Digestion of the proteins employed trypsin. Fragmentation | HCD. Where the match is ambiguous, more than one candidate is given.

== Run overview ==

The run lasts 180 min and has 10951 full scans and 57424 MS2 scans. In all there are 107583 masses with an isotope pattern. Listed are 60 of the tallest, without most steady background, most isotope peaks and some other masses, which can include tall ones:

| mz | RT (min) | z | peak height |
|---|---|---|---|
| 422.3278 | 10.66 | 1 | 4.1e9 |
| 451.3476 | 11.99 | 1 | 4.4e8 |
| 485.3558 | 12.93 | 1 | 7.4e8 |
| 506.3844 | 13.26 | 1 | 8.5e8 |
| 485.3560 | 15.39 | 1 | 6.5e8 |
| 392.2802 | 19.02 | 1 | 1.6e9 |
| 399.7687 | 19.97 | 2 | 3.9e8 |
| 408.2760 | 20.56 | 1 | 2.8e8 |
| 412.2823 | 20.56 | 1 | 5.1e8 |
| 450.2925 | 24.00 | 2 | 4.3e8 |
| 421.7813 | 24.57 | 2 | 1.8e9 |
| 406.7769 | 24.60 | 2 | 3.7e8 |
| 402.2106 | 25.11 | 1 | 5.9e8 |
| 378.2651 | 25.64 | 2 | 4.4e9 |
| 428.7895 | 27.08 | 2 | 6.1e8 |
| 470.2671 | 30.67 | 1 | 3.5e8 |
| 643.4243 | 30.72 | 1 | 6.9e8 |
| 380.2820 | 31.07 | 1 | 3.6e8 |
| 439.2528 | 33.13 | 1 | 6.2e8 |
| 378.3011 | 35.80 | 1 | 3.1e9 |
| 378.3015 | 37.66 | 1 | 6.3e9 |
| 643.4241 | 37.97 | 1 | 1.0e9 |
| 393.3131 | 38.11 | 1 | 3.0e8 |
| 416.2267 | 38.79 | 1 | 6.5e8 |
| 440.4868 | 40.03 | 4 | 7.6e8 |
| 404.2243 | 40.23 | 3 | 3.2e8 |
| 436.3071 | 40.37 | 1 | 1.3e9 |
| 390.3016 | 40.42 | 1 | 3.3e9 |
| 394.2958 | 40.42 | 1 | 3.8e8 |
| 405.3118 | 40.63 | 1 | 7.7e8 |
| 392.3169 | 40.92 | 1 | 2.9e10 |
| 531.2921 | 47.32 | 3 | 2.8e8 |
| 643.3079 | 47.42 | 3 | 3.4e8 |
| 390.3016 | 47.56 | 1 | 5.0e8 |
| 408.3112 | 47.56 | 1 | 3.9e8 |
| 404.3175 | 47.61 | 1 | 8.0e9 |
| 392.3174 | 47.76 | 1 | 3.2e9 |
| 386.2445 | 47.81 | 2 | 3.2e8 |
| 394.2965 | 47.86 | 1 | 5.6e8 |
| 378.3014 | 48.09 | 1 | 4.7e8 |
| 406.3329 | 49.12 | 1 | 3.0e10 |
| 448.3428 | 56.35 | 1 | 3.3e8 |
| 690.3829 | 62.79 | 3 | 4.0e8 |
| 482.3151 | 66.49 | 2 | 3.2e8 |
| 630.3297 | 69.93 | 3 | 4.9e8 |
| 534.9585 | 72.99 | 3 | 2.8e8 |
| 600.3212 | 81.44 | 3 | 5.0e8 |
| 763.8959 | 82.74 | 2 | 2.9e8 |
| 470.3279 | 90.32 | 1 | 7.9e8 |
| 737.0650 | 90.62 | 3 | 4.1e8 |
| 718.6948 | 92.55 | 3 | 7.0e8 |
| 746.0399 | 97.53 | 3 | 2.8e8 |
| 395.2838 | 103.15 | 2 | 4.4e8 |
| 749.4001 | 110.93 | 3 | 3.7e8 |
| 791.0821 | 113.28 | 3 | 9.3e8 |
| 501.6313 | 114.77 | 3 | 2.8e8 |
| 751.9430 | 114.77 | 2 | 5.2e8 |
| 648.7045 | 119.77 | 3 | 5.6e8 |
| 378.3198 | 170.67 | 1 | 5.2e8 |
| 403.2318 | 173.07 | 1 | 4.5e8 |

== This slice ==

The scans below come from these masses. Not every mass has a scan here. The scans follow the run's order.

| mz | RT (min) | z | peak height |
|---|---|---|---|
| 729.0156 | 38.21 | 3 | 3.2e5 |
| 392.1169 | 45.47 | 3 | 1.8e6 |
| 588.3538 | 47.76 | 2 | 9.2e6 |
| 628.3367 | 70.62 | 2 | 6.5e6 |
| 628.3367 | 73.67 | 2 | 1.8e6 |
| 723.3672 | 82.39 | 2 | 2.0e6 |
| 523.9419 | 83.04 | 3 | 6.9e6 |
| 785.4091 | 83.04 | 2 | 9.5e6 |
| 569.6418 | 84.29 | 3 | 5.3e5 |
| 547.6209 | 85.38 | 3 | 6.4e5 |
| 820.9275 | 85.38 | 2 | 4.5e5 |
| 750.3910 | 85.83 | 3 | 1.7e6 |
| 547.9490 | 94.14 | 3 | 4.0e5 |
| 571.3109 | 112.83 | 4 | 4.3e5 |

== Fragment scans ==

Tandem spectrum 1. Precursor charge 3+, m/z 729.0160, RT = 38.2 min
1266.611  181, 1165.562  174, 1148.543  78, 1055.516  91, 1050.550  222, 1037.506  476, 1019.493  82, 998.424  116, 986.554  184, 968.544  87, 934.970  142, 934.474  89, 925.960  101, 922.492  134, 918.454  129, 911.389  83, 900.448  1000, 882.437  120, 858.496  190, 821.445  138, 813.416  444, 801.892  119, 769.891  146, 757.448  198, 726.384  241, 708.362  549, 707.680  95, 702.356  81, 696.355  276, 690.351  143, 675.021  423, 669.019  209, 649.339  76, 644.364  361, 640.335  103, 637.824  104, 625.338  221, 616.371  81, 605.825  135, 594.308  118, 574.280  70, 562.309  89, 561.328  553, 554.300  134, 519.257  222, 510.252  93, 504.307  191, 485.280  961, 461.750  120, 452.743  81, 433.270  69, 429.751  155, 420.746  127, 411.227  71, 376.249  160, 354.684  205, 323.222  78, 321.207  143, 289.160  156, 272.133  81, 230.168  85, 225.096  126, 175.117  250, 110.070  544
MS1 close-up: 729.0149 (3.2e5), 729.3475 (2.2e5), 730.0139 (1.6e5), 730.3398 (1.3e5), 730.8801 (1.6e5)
Interpretation: [TMTpro]-AGAGM[Oxidation]ITQHSSTAS[Phospho]PVNR - 0.99
Peak annotations:
900.448 → y9-H3PO4
485.280 → y4
561.328 → b4
708.362 → b5
110.070 → imm(H)
1037.506 → y10-H3PO4
813.416 → y8-H3PO4
644.364 → b5-CH4SO
696.355 → prec-H3PO4³⁺
175.117 → y1
726.384 → y7-H3PO4
519.257 → y10-H3PO4²⁺
1050.550 → b8
625.338 → y6-H3PO4
757.448 → b6-CH4SO
504.307 → b3
858.496 → b7-CH4SO
986.554 → b8-CH4SO
1266.611 → y12-H3PO4
1165.562 → y11-H3PO4
376.249 → b1
289.160 → y2
690.351 → b5-H2O
821.445 → b6
554.300 → y5-H3PO4
922.492 → b7
225.096 → HS internal
801.892 → b14-H3PO4²⁺
594.308 → b9²⁺
998.424 → y9
637.824 → b10²⁺
707.680 → prec-CH4SO³⁺
911.389 → y8
272.133 → y2-NH3
433.270 → b2

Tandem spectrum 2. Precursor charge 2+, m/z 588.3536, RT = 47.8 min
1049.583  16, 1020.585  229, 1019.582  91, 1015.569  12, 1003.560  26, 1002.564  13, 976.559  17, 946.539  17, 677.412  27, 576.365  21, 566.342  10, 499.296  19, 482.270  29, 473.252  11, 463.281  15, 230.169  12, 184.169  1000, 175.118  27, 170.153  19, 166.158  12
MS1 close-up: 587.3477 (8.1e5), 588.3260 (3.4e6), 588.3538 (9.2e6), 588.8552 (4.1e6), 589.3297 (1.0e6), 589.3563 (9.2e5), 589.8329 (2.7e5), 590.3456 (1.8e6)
Interpretation: [TMTpro]-SAITPGGLR - 0.90
Peak annotations:
482.270 → y5-NH3
175.118 → y1
677.412 → b4
576.365 → b3
499.296 → y5
463.281 → b2

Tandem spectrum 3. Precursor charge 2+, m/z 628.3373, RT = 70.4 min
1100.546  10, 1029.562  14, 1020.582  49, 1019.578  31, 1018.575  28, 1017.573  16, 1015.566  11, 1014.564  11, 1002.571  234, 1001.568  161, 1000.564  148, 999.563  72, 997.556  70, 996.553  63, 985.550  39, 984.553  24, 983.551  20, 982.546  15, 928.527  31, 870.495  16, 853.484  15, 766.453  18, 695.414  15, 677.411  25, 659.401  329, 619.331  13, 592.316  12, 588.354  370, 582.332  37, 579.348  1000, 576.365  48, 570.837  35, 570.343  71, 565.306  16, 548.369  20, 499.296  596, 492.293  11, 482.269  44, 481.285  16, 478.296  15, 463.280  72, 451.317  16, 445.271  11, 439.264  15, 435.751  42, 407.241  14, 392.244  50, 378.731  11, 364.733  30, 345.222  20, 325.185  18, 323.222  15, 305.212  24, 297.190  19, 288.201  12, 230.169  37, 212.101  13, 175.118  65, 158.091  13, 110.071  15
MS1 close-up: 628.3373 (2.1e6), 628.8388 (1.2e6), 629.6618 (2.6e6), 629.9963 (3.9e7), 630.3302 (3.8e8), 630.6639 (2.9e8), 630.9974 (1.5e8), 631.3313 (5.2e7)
Compared with scan 2, this peptide measures about 79.97 Da heavier. The peaks in common include that scan's b2, b3, y1 and y5.
Interpretation: [TMTpro]-SAIT[Phospho]PGGLR - 0.99
Peak annotations:
579.348 → prec-H3PO4²⁺
499.296 → y5
659.401 → b4-H3PO4
463.280 → b2
175.118 → y1
392.244 → b1
576.365 → b3
482.269 → y5-NH3
582.332 → y6-H3PO4
305.212 → tag ion
345.222 → y3
548.369 → a3
325.185 → PGGL internal
766.453 → y8-H3PO4
870.495 → b7-H3PO4
695.414 → y7-H3PO4
158.091 → y1-NH3
619.331 → prec-H2O²⁺
212.101 → PGG internal
288.201 → y2
445.271 → b2-H2O

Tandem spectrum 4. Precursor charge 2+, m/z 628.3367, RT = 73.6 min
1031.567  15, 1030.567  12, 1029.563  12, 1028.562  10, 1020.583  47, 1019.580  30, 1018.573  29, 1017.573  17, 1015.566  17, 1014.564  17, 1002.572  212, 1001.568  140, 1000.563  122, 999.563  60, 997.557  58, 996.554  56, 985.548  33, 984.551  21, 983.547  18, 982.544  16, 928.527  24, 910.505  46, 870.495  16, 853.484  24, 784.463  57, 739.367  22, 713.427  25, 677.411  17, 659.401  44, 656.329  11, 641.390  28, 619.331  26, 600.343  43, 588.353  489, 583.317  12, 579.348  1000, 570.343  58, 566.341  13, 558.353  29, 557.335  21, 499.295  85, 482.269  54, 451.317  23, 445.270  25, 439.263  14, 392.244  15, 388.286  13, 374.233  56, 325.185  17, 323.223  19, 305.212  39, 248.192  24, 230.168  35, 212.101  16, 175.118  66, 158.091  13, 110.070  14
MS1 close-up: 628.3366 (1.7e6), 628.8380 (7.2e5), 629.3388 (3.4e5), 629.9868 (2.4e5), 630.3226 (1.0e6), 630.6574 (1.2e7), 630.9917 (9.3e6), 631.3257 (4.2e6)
Against scan 2, the neutral mass is about 79.97 Da heavier. Recurring here: scan 2's y1 and y5. Shifted by that mass: scan 2's b3 to 656.329.
Interpretation: [TMTpro]-S[Phospho]AITPGGLR - 0.99
Peak annotations:
579.348 → prec-H3PO4²⁺
499.295 → y5
175.118 → y1
784.463 → y8
482.269 → y5-NH3
659.401 → b4-H3PO4
600.343 → y6
305.212 → tag ion
558.353 → b3-H3PO4
619.331 → prec-H2O²⁺
445.270 → b2-H3PO4
713.427 → y7
739.367 → b4-H2O
325.185 → PGGL internal
212.101 → PGG internal
870.495 → b7-H3PO4
158.091 → y1-NH3
583.317 → y6-NH3
656.329 → b3

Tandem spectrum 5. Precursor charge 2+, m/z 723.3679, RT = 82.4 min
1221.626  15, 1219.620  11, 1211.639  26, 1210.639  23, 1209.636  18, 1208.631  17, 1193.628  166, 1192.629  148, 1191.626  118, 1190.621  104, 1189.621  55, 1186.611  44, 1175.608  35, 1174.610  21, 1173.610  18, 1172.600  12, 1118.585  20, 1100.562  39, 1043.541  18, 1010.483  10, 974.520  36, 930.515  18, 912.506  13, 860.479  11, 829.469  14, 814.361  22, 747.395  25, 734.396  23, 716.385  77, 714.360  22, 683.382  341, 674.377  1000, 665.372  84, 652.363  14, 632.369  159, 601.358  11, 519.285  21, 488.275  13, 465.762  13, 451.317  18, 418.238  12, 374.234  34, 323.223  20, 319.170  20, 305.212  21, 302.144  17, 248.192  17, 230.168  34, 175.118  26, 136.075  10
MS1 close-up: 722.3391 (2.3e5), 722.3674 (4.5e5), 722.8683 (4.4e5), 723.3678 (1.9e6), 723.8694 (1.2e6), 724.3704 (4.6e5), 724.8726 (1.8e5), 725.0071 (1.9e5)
Interpretation: [TMTpro]-S[Phospho]NLDITVGSR - 0.99
Peak annotations:
674.377 → prec-H3PO4²⁺
632.369 → y6
716.385 → b4-H3PO4
974.520 → y9
175.118 → y1
747.395 → y7
714.360 → prec-H2O²⁺
814.361 → b4
305.212 → tag ion
519.285 → y5
319.170 → y3
930.515 → b6-H3PO4
302.144 → y3-NH3
829.469 → b5-H3PO4
488.275 → b2-H3PO4
418.238 → y4
601.358 → b3-H3PO4
860.479 → y8
1010.483 → b6-H2O

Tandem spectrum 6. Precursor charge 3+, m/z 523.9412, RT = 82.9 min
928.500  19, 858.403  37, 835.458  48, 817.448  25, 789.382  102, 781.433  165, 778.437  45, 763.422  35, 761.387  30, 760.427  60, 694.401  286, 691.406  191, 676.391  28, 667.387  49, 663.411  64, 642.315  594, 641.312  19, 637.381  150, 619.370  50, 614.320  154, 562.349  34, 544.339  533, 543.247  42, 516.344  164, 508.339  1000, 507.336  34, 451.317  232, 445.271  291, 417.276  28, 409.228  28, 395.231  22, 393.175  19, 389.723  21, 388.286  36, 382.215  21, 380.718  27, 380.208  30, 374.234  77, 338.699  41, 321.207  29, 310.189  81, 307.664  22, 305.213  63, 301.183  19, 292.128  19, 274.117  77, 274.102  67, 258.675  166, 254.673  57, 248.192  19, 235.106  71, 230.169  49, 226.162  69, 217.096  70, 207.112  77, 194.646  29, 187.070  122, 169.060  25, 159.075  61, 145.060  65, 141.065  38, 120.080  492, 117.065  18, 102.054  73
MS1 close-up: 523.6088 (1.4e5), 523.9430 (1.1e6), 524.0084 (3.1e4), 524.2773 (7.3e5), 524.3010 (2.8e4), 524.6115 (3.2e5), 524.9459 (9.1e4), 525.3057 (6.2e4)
Interpretation: [TMTpro]-S[Phospho]AVFSGEGK[TMTpro] - 0.99
Peak annotations:
508.339 → y2
642.315 → b3
544.339 → b3-H3PO4
120.080 → imm(F)
445.271 → b2-H3PO4
694.401 → y4
451.317 → y1
691.406 → b4-H3PO4
781.433 → y5
614.320 → a3
637.381 → y3
187.070 → GE internal
789.382 → b4
310.189 → y3-H2O²⁺
207.112 → FS-CO internal
274.117 → FSG-H2O internal
102.054 → imm(E)
235.106 → FS internal
217.096 → FS-H2O internal
226.162 → y1²⁺
274.102 → SGE internal
145.060 → SG internal
305.213 → tag ion
159.075 → GE-CO internal
254.673 → y2²⁺
619.370 → y3-H2O
835.458 → b6-H3PO4
778.437 → b5-H3PO4
543.247 → b2
338.699 → y4-H2O²⁺
858.403 → b5-H2O
763.422 → y5-H2O
761.387 → a4
676.391 → y4-H2O
169.060 → GE-H2O internal
382.215 → y5-H2O²⁺
928.500 → y6
292.128 → FSG internal
117.065 → SG-CO internal

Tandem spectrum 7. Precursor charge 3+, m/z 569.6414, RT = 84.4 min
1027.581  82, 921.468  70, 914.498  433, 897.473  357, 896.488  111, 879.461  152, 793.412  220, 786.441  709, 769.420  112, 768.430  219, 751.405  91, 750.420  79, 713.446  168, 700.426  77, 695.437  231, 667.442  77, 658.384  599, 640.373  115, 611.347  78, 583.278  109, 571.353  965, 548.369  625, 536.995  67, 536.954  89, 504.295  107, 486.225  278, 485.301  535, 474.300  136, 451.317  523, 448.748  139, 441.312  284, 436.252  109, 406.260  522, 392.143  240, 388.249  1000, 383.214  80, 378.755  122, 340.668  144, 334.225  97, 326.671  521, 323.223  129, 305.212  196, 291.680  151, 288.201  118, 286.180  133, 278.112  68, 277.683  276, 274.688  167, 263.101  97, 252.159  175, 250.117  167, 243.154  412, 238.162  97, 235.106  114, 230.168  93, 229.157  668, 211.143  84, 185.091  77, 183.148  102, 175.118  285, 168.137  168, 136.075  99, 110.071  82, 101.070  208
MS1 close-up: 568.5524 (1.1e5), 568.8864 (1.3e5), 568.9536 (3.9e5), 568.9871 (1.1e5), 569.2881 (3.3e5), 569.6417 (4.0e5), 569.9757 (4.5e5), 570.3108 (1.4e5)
Interpretation: [TMTpro]-T[Phospho]PPLQQSPSVIR - 0.99
Peak annotations:
571.353 → y5
786.441 → y7
658.384 → y6
485.301 → b2-H3PO4
914.498 → y8
897.473 → y8-NH3
175.118 → y1
486.225 → b1
695.437 → b4-H3PO4
793.412 → b4
768.430 → y7-H2O
101.070 → imm(Q)
305.212 → tag ion
448.748 → y8-H2O²⁺
474.300 → y4
286.180 → y5²⁺
288.201 → y2
640.373 → y6-H2O
769.420 → y7-NH3
896.488 → y8-H2O
436.252 → PPLQ internal
583.278 → b2
183.148 → PL-CO internal
211.143 → PL internal
1027.581 → y9
611.347 → y11²⁺
185.091 → SP internal
921.468 → b5

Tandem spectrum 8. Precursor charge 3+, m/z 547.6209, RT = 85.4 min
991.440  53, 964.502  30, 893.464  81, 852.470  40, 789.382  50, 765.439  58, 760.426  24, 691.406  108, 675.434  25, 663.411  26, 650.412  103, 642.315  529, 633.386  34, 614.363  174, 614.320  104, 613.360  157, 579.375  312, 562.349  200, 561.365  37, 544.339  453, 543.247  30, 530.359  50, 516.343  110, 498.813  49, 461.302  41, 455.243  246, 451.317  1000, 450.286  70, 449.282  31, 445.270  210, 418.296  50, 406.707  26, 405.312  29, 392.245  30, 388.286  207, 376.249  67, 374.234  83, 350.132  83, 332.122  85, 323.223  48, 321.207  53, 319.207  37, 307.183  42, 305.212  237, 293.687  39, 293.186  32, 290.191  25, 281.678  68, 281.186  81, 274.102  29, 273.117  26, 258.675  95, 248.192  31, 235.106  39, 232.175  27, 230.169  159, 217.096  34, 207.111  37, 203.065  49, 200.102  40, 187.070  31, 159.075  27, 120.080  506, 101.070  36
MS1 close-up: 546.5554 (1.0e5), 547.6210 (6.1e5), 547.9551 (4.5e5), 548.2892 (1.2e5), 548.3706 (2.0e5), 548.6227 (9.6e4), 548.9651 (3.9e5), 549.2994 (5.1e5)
Interpretation: [TMTpro]-S[Phospho]AVFSDAQK[TMTpro] - 0.90
Peak annotations:
451.317 → y1
642.315 → b3
120.080 → imm(F)
544.339 → b3-H3PO4
579.375 → y2
305.212 → tag ion
445.270 → b2-H3PO4
562.349 → y2-NH3
691.406 → b4-H3PO4
614.320 → a3
650.412 → y3
332.122 → FSD-H2O internal
350.132 → FSD internal
893.464 → b6-H3PO4
281.678 → y2-NH3²⁺
765.439 → y4
991.440 → b6
789.382 → b4
203.065 → SD internal
852.470 → y5
200.102 → AQ internal
235.106 → FS internal
561.365 → y2-H2O
207.111 → FS-CO internal
101.070 → imm(Q)
217.096 → FS-H2O internal
633.386 → y3-NH3
187.070 → DA internal
543.247 → b2
964.502 → b7-H3PO4
274.102 → SDA internal
159.075 → DA-CO internal
290.191 → y2²⁺

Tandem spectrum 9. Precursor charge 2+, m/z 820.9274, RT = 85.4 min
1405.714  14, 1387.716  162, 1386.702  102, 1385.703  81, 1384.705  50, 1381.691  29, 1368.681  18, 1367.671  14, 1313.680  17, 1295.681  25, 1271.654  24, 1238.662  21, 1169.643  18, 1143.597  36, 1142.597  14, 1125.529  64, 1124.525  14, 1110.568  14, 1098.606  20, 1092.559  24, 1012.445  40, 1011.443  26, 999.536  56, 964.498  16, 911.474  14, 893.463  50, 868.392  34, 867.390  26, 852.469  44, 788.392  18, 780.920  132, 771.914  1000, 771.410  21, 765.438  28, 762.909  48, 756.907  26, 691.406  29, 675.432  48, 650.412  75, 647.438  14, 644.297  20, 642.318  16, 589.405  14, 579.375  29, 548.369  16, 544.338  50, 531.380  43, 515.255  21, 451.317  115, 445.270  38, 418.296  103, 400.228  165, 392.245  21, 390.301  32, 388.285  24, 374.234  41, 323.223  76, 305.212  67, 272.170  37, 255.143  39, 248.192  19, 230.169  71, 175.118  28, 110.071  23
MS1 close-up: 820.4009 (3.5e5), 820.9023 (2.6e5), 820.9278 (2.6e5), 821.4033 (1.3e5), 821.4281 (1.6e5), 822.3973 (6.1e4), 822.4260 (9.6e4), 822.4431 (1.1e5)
The same neutral mass as scan 8, at another charge and at about the same time. The peaks in common include that scan's b3, y1, y2, y3, y4 and y5.
Interpretation: [TMTpro]-S[Phospho]AVFSDAQK[TMTpro] - 0.99
Peak annotations:
451.317 → y1
650.412 → y3
305.212 → tag ion
999.536 → y6
893.463 → b6-H3PO4
544.338 → b3-H3PO4
852.469 → y5
445.270 → b2-H3PO4
579.375 → y2
691.406 → b4-H3PO4
765.438 → y4
1092.559 → b8-H3PO4
515.255 → a2
1098.606 → y7
1169.643 → y8
642.318 → b3
964.498 → b7-H3PO4

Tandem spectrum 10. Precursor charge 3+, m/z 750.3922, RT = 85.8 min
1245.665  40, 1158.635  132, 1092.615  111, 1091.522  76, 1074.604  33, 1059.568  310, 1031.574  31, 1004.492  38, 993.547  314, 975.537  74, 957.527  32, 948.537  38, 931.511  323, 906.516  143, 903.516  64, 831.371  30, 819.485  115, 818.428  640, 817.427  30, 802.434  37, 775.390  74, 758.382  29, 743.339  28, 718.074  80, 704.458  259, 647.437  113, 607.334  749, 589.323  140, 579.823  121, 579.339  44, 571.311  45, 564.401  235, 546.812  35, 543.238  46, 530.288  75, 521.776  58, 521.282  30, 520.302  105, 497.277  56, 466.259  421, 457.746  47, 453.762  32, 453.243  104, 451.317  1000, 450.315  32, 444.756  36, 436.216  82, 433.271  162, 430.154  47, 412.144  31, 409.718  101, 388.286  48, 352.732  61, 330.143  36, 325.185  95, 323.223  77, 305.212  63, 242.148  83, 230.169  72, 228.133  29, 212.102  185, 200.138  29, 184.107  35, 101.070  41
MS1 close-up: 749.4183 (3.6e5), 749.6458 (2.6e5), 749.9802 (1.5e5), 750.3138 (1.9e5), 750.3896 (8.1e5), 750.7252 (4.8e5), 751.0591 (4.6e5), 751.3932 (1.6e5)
Interpretation: [TMTpro]-QSSPNLQVSSDGT[Phospho]LK[TMTpro] - 0.99
Peak annotations:
451.317 → y1
607.334 → b3
818.428 → b5
931.511 → b6
993.547 → y7-H3PO4
1059.568 → b7
704.458 → y4-H3PO4
564.401 → y2
212.102 → PN internal
433.271 → b1
906.516 → y6-H3PO4
589.323 → b3-H2O
1158.635 → b8
819.485 → y5-H3PO4
647.437 → y3-H3PO4
1092.615 → y8-H3PO4
520.302 → b2
453.243 → PNLQ internal
325.185 → PNL internal
242.148 → LQ internal
1091.522 → y7
903.516 → a6
305.212 → tag ion
352.732 → y4-H3PO4²⁺
497.277 → y7-H3PO4²⁺
579.339 → a3
101.070 → imm(Q)
1245.665 → b9
1004.492 → y6
802.434 → y4
546.812 → y8-H3PO4²⁺
184.107 → PN-CO internal
453.762 → y6-H3PO4²⁺
1031.574 → a7
228.133 → NL internal
200.138 → NL-CO internal

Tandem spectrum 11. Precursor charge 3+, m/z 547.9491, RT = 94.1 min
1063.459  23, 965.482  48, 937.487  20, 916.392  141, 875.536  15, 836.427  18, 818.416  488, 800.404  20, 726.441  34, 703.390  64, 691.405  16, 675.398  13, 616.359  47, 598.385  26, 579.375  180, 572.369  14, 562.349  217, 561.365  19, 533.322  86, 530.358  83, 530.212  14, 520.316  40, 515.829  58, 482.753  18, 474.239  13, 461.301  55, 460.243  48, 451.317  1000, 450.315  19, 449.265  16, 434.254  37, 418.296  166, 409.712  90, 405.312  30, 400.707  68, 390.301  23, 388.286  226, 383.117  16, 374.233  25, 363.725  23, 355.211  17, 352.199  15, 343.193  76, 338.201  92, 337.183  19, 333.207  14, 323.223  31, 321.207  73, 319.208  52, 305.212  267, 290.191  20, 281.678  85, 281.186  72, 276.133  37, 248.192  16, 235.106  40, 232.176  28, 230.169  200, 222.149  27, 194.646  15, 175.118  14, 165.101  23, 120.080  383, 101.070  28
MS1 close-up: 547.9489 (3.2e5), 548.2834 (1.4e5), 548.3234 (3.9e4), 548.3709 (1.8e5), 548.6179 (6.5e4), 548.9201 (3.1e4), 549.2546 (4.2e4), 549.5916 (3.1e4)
Interpretation: not identified

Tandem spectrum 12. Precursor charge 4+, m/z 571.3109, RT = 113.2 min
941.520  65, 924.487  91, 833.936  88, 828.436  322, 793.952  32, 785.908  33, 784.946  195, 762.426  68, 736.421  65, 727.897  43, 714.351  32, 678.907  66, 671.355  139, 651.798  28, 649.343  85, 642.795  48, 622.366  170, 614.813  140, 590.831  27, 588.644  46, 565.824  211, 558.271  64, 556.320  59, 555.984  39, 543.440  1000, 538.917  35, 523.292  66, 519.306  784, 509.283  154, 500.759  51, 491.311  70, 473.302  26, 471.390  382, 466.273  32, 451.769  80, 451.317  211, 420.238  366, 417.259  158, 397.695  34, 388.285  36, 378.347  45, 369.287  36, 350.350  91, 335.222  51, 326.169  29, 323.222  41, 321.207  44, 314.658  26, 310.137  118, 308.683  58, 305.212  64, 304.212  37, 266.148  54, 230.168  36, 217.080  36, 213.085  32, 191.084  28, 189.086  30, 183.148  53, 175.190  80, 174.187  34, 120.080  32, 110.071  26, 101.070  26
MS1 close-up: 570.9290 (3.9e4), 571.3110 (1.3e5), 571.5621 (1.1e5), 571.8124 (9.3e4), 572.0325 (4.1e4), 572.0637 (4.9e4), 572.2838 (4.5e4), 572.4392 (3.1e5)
Interpretation: [TMTpro]-DVPPDILLDS[Phospho]PERK[TMTpro] - 0.99
Peak annotations:
519.306 → b2
420.238 → b1
828.436 → b5
565.824 → y7-H3PO4²⁺
451.317 → y1
784.946 → y11-H3PO4²⁺
622.366 → y8-H3PO4²⁺
417.259 → y4²⁺
509.283 → y6-H3PO4²⁺
614.813 → y7²⁺
671.355 → y8²⁺
310.137 → PPD internal
833.936 → y11²⁺
451.769 → y5-H3PO4²⁺
491.311 → a2
678.907 → y9-H3PO4²⁺
736.421 → y10-H3PO4²⁺
941.520 → b6
558.271 → y6²⁺
305.212 → tag ion
500.759 → y5²⁺
588.644 → y12³⁺
727.897 → y9²⁺
304.212 → y2²⁺
213.085 → PD internal
326.169 → PDI internal

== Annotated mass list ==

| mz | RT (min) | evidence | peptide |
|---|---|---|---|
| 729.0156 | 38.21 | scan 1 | [TMTpro]-AGAGM[Oxidation]ITQHSSTAS[Phospho]PVNR |
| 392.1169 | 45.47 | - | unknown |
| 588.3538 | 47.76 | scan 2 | [TMTpro]-SAITPGGLR |
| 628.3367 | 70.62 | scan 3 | [TMTpro]-SAIT[Phospho]PGGLR |
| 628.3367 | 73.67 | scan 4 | [TMTpro]-S[Phospho]AITPGGLR |
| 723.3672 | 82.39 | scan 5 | [TMTpro]-S[Phospho]NLDITVGSR |
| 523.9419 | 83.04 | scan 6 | [TMTpro]-S[Phospho]AVFSGEGK[TMTpro] |
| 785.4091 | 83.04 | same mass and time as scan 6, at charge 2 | [TMTpro]-S[Phospho]AVFSGEGK[TMTpro] |
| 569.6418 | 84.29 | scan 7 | [TMTpro]-T[Phospho]PPLQQSPSVIR |
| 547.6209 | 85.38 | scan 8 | [TMTpro]-S[Phospho]AVFSDAQK[TMTpro] |
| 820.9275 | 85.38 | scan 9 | [TMTpro]-S[Phospho]AVFSDAQK[TMTpro] |
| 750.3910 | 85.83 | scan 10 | [TMTpro]-QSSPNLQVSSDGT[Phospho]LK[TMTpro] |
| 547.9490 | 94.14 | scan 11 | unknown |
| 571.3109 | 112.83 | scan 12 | [TMTpro]-DVPPDILLDS[Phospho]PERK[TMTpro] |